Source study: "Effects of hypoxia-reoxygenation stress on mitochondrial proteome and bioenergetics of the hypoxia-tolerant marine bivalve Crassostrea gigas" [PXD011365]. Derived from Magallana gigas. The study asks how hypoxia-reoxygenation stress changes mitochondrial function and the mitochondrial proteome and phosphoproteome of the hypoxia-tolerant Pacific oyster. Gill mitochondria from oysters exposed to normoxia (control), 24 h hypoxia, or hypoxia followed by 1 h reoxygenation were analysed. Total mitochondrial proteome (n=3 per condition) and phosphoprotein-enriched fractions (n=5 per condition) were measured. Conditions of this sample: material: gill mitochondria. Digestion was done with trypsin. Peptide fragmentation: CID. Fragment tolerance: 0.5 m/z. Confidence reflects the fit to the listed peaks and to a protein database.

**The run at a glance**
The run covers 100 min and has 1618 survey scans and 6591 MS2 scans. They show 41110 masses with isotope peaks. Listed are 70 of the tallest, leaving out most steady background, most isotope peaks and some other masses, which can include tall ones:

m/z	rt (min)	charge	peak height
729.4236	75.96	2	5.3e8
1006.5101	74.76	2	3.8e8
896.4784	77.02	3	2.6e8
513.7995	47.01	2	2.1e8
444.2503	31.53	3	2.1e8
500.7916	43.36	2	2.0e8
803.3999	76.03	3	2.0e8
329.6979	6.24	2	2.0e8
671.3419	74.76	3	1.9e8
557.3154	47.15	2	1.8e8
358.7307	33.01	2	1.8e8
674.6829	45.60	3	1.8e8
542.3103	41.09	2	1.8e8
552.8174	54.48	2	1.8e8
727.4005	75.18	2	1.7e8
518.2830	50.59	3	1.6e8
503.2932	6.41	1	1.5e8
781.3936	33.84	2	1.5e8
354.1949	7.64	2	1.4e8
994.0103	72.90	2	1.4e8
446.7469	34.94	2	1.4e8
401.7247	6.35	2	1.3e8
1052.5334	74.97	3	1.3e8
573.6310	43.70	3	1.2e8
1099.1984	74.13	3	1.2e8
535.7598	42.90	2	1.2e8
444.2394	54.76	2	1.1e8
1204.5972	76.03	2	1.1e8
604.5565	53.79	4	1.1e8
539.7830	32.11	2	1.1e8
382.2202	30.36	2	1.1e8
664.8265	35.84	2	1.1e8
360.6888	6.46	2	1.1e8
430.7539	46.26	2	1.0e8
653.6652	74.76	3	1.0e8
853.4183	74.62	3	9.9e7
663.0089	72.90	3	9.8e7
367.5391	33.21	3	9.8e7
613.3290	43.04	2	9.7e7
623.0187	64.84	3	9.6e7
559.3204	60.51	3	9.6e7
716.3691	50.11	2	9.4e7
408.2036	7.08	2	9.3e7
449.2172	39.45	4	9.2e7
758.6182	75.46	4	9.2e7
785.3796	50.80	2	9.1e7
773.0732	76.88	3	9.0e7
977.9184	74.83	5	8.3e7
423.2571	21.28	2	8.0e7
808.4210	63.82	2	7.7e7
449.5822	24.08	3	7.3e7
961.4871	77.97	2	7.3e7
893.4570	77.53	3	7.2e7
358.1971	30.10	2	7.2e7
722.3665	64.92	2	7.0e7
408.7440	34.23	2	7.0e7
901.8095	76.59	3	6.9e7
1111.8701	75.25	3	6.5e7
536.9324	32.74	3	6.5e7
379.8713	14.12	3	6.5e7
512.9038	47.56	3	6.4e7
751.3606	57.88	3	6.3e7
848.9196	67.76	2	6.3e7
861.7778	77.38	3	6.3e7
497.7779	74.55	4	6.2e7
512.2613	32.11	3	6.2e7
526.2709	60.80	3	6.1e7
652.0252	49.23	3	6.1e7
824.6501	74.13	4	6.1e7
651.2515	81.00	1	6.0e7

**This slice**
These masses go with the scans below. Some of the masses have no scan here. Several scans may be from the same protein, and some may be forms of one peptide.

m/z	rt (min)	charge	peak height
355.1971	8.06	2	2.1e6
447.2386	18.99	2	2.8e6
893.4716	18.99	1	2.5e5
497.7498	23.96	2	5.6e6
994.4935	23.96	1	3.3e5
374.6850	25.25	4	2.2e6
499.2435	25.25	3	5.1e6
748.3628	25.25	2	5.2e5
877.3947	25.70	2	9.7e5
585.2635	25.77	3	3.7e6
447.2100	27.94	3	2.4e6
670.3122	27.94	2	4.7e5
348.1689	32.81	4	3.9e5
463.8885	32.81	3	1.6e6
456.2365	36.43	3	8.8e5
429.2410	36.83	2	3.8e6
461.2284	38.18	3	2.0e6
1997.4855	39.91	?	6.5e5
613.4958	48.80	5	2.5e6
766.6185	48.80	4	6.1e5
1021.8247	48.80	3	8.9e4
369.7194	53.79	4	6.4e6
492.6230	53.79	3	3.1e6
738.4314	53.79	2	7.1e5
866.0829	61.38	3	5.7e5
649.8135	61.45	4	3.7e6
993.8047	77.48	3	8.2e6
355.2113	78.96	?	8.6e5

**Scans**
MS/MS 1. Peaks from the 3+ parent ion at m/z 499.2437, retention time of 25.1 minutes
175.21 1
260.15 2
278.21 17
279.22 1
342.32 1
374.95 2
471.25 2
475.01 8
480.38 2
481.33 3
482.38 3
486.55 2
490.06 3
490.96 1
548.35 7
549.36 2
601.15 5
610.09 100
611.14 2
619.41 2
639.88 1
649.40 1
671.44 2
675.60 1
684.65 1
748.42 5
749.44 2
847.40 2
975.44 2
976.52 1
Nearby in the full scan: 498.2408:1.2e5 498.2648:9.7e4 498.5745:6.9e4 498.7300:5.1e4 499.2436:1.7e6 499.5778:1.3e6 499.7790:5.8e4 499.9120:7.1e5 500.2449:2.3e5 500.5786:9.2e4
Explained peaks: 278.21 is y(2); 475.01 is y(8)^2; 548.35 is b(4); 847.40 is b(7); 975.44 is b(8); 610.09 is b(10)^2; 549.36 is b(4) M+1; 976.52 is b(8) M+1
Peptide call: RFEDAEVQKDMK
Est. probability: 99%
Source protein: Stress-70 protein, mitochondrial (CGI_10016162, K1P9D0, Magallana gigas)

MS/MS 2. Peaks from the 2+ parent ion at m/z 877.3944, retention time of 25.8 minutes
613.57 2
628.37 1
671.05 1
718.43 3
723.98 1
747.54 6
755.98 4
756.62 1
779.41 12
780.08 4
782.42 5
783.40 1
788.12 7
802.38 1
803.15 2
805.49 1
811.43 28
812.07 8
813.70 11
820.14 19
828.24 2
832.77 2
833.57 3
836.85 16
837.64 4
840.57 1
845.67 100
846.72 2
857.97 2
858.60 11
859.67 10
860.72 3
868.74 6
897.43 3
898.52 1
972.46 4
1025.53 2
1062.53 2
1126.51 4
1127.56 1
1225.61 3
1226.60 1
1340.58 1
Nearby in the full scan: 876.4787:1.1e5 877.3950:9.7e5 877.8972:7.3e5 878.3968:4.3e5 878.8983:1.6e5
Explained peaks: 782.42 is y(6); 897.43 is y(7); 1025.53 is y(8); 1126.51 is y(9); 1225.61 is y(10); 613.57 is y(10)^2; 755.98 is y(13)^2; 820.14 is y(14)^2; 628.37 is b(6); 972.46 is b(9); 718.43 is y(12)-18^2; 783.40 is y(6) M+1; 898.52 is y(7) M+1; 1127.56 is y(9) M+1; 1226.60 is y(10) M+1
Peptide call: DQGLDVTKDNM(ox)AM(ox)QR
Est. probability: 99%
Source protein: Stress-70 protein, mitochondrial (CGI_10016162, K1P9D0, Magallana gigas)

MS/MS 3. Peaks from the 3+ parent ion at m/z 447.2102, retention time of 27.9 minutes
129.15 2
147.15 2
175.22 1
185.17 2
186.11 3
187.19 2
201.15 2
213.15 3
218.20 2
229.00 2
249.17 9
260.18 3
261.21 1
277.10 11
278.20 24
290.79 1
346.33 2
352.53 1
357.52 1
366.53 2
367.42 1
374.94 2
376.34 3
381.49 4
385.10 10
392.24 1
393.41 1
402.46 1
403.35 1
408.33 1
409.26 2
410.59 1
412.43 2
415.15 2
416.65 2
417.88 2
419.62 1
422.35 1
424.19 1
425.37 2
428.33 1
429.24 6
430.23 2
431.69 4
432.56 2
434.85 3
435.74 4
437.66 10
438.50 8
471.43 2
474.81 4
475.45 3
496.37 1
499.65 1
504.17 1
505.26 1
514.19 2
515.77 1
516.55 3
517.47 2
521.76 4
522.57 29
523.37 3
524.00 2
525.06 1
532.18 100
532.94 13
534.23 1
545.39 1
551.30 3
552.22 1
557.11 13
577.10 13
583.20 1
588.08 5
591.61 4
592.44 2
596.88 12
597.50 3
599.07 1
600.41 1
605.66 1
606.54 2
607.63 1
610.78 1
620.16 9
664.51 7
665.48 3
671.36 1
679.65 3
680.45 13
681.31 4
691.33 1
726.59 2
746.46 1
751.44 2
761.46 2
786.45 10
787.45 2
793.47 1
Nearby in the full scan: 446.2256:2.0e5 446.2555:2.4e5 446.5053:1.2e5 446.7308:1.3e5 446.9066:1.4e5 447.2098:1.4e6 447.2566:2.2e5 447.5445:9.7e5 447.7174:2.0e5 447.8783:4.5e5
Explained peaks: 278.20 is y(2); 374.94 is y(6)^2; 596.88 is y(10)^2; 277.10 is b(2); 249.17 is a(2); 532.18 is y(9)^2 or b(9)^2
Peptide call: FEDAEVQKDMK
Est. probability: 99%
Source protein: Stress-70 protein, mitochondrial (CGI_10016162, K1P9D0, Magallana gigas)

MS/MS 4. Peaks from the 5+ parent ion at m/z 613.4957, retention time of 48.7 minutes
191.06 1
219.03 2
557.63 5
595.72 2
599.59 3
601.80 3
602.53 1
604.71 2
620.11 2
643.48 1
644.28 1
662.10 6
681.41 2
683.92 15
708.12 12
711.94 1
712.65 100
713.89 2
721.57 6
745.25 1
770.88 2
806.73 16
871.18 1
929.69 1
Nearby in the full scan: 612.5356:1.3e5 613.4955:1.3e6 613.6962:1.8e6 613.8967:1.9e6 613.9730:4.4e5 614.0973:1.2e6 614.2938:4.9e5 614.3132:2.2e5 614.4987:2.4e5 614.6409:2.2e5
Explained peaks: 604.71 is b(11)^2
Peptide call: AFDSYRGPELAPGVHVQSDKDIDNYNR
Est. probability: 90%
Source protein: Choline dehydrogenase (A0A8W8K470, Magallana gigas)

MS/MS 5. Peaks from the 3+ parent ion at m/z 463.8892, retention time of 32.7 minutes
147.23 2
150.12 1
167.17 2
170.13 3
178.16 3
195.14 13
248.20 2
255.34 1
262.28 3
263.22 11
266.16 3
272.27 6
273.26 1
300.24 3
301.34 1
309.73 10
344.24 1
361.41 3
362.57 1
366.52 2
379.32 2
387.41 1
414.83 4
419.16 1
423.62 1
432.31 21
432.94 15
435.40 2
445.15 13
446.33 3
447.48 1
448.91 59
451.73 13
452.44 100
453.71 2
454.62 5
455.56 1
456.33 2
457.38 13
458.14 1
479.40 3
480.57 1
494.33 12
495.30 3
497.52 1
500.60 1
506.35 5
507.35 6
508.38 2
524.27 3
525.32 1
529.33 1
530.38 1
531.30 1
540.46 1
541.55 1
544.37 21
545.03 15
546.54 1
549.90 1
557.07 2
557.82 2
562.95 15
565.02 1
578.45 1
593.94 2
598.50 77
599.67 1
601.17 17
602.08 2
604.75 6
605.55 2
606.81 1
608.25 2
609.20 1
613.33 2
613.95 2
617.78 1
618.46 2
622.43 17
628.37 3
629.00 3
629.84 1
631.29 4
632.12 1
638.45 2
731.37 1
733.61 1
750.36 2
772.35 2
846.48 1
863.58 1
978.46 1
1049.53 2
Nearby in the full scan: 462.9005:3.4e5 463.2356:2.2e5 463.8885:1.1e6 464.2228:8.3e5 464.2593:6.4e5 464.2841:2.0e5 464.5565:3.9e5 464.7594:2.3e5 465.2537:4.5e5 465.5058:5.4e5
Explained peaks: 618.46 is y(4); 309.73 is y(4)^2; 448.91 is y(6)^2; 506.35 is y(7)^2; 562.95 is y(8)^2; 598.50 is y(9)^2; 195.14 is b(2); 266.16 is b(3); 494.33 is b(5); 772.35 is b(7); 557.82 is b(9)^2; 622.43 is b(10)^2; 601.17 is y(4)-17; 167.17 is a(2); 445.15 is y(10)^3 or y(3)-17; 495.30 is b(5) M+1; 602.08 is y(4)-17 M+1
Peptide call: GHALDYDRWEK
Est. probability: 99%
Source protein: Choline dehydrogenase (A0A8W8K470, Magallana gigas)

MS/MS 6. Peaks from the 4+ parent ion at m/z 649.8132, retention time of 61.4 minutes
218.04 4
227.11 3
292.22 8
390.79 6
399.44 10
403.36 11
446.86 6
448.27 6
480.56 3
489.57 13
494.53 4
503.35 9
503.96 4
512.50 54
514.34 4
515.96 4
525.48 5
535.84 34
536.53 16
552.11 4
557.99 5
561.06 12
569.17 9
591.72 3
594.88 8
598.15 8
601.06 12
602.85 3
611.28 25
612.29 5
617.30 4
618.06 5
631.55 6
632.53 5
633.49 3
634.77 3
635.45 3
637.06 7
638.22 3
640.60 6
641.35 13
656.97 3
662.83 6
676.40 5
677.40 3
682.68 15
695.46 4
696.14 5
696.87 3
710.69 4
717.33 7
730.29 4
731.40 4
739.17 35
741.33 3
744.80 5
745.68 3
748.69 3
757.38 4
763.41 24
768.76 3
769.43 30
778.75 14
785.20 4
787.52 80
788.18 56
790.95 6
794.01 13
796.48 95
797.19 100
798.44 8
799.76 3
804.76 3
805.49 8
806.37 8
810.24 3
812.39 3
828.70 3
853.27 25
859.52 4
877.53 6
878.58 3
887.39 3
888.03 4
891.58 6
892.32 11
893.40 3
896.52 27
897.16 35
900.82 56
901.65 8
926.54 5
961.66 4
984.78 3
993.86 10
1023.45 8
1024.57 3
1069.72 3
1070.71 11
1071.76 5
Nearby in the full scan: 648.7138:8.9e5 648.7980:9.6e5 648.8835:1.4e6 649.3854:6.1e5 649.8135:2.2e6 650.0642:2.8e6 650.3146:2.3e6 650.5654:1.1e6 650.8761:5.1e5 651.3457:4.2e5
Explained peaks: 218.04 is y(2); 448.27 is y(4); 611.28 is y(5); 797.19 is y(6); 399.44 is y(6)^2; 1023.45 is y(8); 512.50 is y(8)^2; 739.17 is y(12)^2; 796.48 is y(13)^2; 853.27 is y(14)^2; 896.52 is y(15)^2; 598.15 is y(15)^3; 769.43 is y(19)^3; 292.22 is b(2); 676.40 is b(5); 805.49 is b(6); 403.36 is b(6)^2; 892.32 is b(7); 503.35 is b(8)^2; 561.06 is b(9)^2; 682.68 is b(11)^2; 787.52 is b(13)^2; 900.82 is b(15)^2; 993.86 is b(16)^2; 794.01 is b(19)^3; 569.17 is y(14)^3 or y(9)^2; 612.29 is y(5) M+1; 893.40 is b(7) M+1; 1024.57 is y(8) M+1
Peptide call: YKPTWESIDSRPIPEWYDDAK
Est. probability: 99%
Source protein: alpha-L-fucosidase (A0A8W8MD47, Magallana gigas)

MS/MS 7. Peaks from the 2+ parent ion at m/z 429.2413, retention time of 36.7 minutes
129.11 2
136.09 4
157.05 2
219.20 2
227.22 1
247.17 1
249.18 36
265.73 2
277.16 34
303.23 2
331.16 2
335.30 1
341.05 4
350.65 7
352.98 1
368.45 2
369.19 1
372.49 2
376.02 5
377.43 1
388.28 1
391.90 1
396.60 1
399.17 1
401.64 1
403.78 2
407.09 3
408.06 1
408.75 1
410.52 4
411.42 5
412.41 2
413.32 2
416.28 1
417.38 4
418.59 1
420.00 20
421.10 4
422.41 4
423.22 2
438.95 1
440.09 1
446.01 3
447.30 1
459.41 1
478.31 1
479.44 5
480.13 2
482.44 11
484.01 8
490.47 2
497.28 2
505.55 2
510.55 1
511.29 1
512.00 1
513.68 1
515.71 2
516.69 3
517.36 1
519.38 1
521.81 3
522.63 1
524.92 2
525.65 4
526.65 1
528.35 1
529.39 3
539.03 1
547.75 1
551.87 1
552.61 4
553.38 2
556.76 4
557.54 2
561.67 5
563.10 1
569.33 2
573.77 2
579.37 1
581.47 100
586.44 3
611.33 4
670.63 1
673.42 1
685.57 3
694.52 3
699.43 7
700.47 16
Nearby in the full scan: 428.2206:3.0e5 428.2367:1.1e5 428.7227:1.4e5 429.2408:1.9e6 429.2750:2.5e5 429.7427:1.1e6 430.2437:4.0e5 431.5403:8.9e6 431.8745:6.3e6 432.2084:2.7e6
Explained peaks: 482.44 is y(4); 581.47 is y(5); 694.52 is y(6); 277.16 is b(2); 249.18 is a(2); 420.00 is precursor-18^2
Peptide call: YIVFTSK
Est. probability: 70%
Source protein: alpha-L-fucosidase (A0A8W8MD47, Magallana gigas), if the peptide is right

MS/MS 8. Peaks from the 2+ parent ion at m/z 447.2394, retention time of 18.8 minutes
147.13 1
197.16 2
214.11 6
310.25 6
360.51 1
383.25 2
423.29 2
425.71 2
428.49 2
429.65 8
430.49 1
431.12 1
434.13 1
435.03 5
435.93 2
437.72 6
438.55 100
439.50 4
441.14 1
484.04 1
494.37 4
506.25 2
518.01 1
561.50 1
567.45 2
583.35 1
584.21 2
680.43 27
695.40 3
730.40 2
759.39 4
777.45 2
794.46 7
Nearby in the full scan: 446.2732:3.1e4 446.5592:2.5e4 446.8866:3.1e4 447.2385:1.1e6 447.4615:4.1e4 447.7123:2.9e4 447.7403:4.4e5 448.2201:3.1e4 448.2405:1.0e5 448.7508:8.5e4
Explained peaks: 147.13 is y(1); 310.25 is y(2); 423.29 is y(3); 494.37 is y(4); 680.43 is y(6); 794.46 is y(7); 214.11 is b(2); 777.45 is y(7)-17; 197.16 is b(2)-17; 567.45 is b(6)-17; 730.40 is b(7)-17; 438.55 is precursor-18^2
Peptide call: VNGEAIYK
Est. probability: 99%
Source protein: alpha-L-fucosidase (A0A8W8MD47, Magallana gigas)

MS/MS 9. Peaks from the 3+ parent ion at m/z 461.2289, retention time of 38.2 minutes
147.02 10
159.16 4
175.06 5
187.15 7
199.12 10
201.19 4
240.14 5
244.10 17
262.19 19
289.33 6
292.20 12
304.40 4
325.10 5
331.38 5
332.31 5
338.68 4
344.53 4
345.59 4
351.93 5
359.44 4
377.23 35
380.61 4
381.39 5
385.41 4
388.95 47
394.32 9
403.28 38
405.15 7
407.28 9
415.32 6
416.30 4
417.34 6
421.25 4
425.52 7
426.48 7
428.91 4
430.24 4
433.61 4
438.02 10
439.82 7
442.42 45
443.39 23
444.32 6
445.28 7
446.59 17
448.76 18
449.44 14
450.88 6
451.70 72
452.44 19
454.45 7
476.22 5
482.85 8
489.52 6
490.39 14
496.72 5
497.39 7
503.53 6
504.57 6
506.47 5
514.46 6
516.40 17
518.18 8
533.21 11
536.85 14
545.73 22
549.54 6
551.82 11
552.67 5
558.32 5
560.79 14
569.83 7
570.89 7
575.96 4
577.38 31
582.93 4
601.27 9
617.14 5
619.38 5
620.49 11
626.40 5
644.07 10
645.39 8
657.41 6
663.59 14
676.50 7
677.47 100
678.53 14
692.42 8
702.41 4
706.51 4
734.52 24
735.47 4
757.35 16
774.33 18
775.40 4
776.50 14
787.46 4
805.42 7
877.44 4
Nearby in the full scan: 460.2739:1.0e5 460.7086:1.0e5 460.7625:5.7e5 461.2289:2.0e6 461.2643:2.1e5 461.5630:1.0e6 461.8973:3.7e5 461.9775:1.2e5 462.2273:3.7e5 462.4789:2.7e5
Compared with scan 6, this peptide measures about 1214.56 Da lighter. Shared peaks include scan 6's b(2), b(5), b(6), b(6)^2 and b(9)^2.
Explained peaks: 262.19 is y(2); 377.23 is y(3); 577.38 is y(5); 545.73 is y(9)^2; 407.28 is y(10)^3; 292.20 is b(2); 676.50 is b(5); 805.42 is b(6); 403.28 is b(6)^2; 560.79 is b(9)^2; 536.85 is y(9)-18^2; 394.32 is b(6)-18^2; 551.82 is b(9)-18^2; 446.59 is y(7)^2 or b(7)^2; 490.39 is y(4) or b(4); 159.16 is imm. W
Peptide call: YKPTWESIDSR
Est. probability: 99%
Source protein: alpha-L-fucosidase (A0A8W8MD47, Magallana gigas)

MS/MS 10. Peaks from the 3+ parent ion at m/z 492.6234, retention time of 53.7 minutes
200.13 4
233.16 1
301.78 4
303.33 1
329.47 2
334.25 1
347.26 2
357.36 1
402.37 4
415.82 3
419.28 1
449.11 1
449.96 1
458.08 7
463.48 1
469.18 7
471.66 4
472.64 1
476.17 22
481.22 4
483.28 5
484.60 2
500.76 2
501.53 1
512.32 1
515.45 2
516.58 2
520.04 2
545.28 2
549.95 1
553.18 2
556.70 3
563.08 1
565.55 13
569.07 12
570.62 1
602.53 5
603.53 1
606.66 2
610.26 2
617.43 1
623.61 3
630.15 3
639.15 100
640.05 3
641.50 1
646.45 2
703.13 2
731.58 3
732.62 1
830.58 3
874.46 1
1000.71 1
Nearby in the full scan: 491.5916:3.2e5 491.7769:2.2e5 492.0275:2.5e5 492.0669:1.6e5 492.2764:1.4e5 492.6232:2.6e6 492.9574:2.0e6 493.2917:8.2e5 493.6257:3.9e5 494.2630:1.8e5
Explained peaks: 402.37 is y(3); 515.45 is y(4); 602.53 is y(5); 301.78 is y(5)^2; 731.58 is y(6); 830.58 is y(7); 415.82 is y(7)^2; 1000.71 is y(9); 500.76 is y(9)^2; 565.55 is y(10)^2; 639.15 is y(11)^2; 200.13 is b(2); 347.26 is b(3); 476.17 is b(4); 646.45 is b(6); 603.53 is y(5) M+1; 732.62 is y(6) M+1
Peptide call: AKFEGIVESLVKR
Est. probability: 99%
Source protein: Stress-70 protein, mitochondrial (CGI_10016162, K1P9D0, Magallana gigas)

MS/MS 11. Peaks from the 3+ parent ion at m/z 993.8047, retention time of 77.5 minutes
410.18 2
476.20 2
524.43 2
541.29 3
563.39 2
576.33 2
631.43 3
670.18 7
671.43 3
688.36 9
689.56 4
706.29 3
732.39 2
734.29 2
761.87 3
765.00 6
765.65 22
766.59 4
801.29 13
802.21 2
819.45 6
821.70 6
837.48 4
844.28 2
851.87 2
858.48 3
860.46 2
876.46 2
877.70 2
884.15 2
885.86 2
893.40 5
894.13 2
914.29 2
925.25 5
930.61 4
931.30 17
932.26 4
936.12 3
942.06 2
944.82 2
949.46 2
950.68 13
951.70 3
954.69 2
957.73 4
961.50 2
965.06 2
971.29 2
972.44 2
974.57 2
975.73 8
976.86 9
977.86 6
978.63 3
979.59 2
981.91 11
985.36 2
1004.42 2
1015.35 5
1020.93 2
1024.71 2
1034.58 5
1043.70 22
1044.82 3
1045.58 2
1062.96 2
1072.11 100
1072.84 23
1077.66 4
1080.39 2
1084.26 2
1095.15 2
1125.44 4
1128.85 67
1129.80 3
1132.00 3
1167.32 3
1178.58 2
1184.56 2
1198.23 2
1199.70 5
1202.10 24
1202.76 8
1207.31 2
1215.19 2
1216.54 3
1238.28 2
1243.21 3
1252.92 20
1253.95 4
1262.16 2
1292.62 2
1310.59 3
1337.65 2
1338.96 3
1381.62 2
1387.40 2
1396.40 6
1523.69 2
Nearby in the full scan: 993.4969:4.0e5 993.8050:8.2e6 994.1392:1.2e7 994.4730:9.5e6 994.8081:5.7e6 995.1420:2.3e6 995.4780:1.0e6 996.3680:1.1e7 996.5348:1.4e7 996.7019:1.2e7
Explained peaks: 1024.71 is y(8); 1337.65 is y(11); 950.68 is y(16)^2; 1043.70 is y(18)^2; 1072.11 is y(19)^2; 1128.85 is y(20)^2; 1202.10 is y(21)^2; 1252.92 is y(22)^2; 1396.40 is y(25)^2; 931.30 is y(25)^3; 837.48 is b(8); 706.29 is b(7)-18
Peptide call: STN(deam)GDTFLGGEDFDNALVTFLANEFKR
Est. probability: 95%
Source protein: Stress-70 protein, mitochondrial (CGI_10016162, K1P9D0, Magallana gigas)

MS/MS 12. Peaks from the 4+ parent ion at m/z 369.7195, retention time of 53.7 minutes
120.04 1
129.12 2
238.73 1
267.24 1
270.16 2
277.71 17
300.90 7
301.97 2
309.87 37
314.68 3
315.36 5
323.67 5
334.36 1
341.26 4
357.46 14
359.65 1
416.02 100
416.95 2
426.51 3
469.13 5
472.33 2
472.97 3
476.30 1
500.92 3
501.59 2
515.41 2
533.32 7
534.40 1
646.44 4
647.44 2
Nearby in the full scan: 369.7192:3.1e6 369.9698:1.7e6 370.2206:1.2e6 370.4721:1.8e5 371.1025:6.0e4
Same neutral mass as scan 10, in a different charge state and at about the same time. Shared peaks include that scan's b(6), y(7)^2 and y(9)^2.
Explained peaks: 416.02 is y(7)^2; 277.71 is y(7)^3; 500.92 is y(9)^2; 426.51 is y(11)^3; 469.13 is y(12)^3; 533.32 is b(5); 646.44 is b(6); 323.67 is b(6)^2; 357.46 is y(6)-18^2; 314.68 is b(6)-18^2; 534.40 is b(5) M+1; 647.44 is b(6) M+1
Peptide call: AKFEGIVESLVKR
Est. probability: 99%
Source protein: Stress-70 protein, mitochondrial (CGI_10016162, K1P9D0, Magallana gigas)

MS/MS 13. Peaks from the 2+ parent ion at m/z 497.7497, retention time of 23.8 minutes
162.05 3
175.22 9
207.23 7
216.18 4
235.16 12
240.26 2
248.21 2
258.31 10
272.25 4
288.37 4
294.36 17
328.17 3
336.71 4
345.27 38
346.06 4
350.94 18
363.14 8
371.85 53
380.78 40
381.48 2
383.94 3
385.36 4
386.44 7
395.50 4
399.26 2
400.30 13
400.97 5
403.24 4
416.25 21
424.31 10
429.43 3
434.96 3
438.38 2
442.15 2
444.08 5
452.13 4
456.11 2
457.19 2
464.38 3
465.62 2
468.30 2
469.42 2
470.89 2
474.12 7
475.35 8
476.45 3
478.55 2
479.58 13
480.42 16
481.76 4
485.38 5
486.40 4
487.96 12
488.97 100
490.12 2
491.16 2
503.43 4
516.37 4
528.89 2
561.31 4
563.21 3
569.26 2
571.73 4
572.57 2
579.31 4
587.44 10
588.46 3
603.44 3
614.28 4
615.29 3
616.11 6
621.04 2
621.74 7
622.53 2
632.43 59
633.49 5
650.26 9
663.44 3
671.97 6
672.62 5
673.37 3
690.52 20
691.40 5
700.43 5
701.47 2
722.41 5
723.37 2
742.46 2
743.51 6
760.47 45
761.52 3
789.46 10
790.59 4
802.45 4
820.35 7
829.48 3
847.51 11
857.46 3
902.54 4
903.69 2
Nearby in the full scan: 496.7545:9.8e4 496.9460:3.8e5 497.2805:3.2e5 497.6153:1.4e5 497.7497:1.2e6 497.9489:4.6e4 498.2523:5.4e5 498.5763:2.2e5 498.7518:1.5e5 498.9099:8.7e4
Explained peaks: 175.22 is y(1); 288.37 is y(2); 345.27 is y(3); 416.25 is y(4); 503.43 is y(5); 632.43 is y(6); 760.47 is y(7); 380.78 is y(7)^2; 847.51 is y(8); 424.31 is y(8)^2; 235.16 is b(2); 363.14 is b(3); 579.31 is b(5); 650.26 is b(6); 820.35 is b(8); 399.26 is y(4)-17; 485.38 is y(5)-18; 742.46 is y(7)-18; 371.85 is y(7)-18^2; 829.48 is y(8)-18; 561.31 is b(5)-18; 802.45 is b(8)-18; 207.23 is a(2); 488.97 is precursor-18^2; 633.49 is y(6) M+1; 761.52 is y(7) M+1
Peptide call: FSQESAGLR
Est. probability: 99%
Source protein: alpha-L-fucosidase (A0A8W8MD47, Magallana gigas)

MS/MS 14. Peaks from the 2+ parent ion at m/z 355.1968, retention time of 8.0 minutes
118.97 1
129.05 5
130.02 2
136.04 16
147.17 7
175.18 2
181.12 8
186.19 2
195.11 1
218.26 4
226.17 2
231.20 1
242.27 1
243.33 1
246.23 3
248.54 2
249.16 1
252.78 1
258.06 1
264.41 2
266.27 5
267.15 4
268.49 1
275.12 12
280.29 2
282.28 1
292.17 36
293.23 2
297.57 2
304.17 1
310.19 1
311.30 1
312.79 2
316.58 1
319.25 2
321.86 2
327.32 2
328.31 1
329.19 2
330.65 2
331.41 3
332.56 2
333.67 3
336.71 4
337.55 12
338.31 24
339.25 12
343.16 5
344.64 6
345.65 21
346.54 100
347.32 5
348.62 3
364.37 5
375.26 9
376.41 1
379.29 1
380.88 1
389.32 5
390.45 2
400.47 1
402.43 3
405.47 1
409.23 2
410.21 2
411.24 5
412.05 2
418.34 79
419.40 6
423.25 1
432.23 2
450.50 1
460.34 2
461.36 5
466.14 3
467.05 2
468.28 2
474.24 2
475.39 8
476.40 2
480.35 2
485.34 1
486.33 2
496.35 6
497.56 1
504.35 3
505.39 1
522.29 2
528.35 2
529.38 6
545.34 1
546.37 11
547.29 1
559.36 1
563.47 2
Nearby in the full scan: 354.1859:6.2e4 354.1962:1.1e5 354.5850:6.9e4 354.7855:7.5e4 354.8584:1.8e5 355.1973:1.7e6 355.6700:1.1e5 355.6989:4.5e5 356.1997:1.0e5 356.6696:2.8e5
Explained peaks: none made
Peptide call: not identified

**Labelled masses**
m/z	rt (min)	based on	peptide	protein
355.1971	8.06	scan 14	unlabelled	-
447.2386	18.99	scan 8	VNGEAIYK	alpha-L-fucosidase (A0A8W8MD47)
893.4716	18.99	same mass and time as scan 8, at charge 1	VNGEAIYK	alpha-L-fucosidase (A0A8W8MD47)
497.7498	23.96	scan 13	FSQESAGLR	alpha-L-fucosidase (A0A8W8MD47)
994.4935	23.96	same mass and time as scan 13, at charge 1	FSQESAGLR	alpha-L-fucosidase (A0A8W8MD47)
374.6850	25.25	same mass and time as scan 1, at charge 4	RFEDAEVQKDMK	Stress-70 protein, mitochondrial (K1P9D0)
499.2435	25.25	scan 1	RFEDAEVQKDMK	Stress-70 protein, mitochondrial (K1P9D0)
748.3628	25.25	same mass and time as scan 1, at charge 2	RFEDAEVQKDMK	Stress-70 protein, mitochondrial (K1P9D0)
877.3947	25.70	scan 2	DQGLDVTKDNM(ox)AM(ox)QR	Stress-70 protein, mitochondrial (K1P9D0)
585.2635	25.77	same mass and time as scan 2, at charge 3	DQGLDVTKDNM(ox)AM(ox)QR	Stress-70 protein, mitochondrial (K1P9D0)
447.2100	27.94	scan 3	FEDAEVQKDMK	Stress-70 protein, mitochondrial (K1P9D0)
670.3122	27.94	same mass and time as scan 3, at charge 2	FEDAEVQKDMK	Stress-70 protein, mitochondrial (K1P9D0)
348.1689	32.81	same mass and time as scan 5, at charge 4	GHALDYDRWEK	Choline dehydrogenase (A0A8W8K470)
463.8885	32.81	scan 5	GHALDYDRWEK	Choline dehydrogenase (A0A8W8K470)
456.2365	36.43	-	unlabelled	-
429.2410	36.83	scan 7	YIVFTSK (uncertain)	alpha-L-fucosidase (A0A8W8MD47), if the peptide is right
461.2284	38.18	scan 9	YKPTWESIDSR	alpha-L-fucosidase (A0A8W8MD47)
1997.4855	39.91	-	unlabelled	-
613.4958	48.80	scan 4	AFDSYRGPELAPGVHVQSDKDIDNYNR	Choline dehydrogenase (A0A8W8K470)
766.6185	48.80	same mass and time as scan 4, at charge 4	AFDSYRGPELAPGVHVQSDKDIDNYNR	Choline dehydrogenase (A0A8W8K470)
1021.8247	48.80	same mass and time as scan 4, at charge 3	AFDSYRGPELAPGVHVQSDKDIDNYNR	Choline dehydrogenase (A0A8W8K470)
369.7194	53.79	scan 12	AKFEGIVESLVKR	Stress-70 protein, mitochondrial (K1P9D0)
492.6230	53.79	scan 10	AKFEGIVESLVKR	Stress-70 protein, mitochondrial (K1P9D0)
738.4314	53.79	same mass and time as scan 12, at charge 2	AKFEGIVESLVKR	Stress-70 protein, mitochondrial (K1P9D0)
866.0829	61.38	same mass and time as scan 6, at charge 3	YKPTWESIDSRPIPEWYDDAK	alpha-L-fucosidase (A0A8W8MD47)
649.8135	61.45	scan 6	YKPTWESIDSRPIPEWYDDAK	alpha-L-fucosidase (A0A8W8MD47)
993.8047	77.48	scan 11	STN(deam)GDTFLGGEDFDNALVTFLANEFKR	Stress-70 protein, mitochondrial (K1P9D0)
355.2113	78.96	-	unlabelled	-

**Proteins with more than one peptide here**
- Scans 1, 2, 3, 10, 11 and 12: 5 peptides of Stress-70 protein, mitochondrial (CGI_10016162, K1P9D0, Magallana gigas). These scans cover residues 143-154, 282-323 and 365-377 of its 703 residues.
- Scans 4 and 5: 2 peptides of Choline dehydrogenase (A0A8W8K470, Magallana gigas). These scans cover residues 737-747 and 1074-1100 of its 1191 residues.
- Scans 6, 8, 9 and 13: 4 peptides of alpha-L-fucosidase (A0A8W8MD47, Magallana gigas). These scans cover residues 28-48, 355-362 and 426-434 of its 458 residues. Scan 7 may belong here too.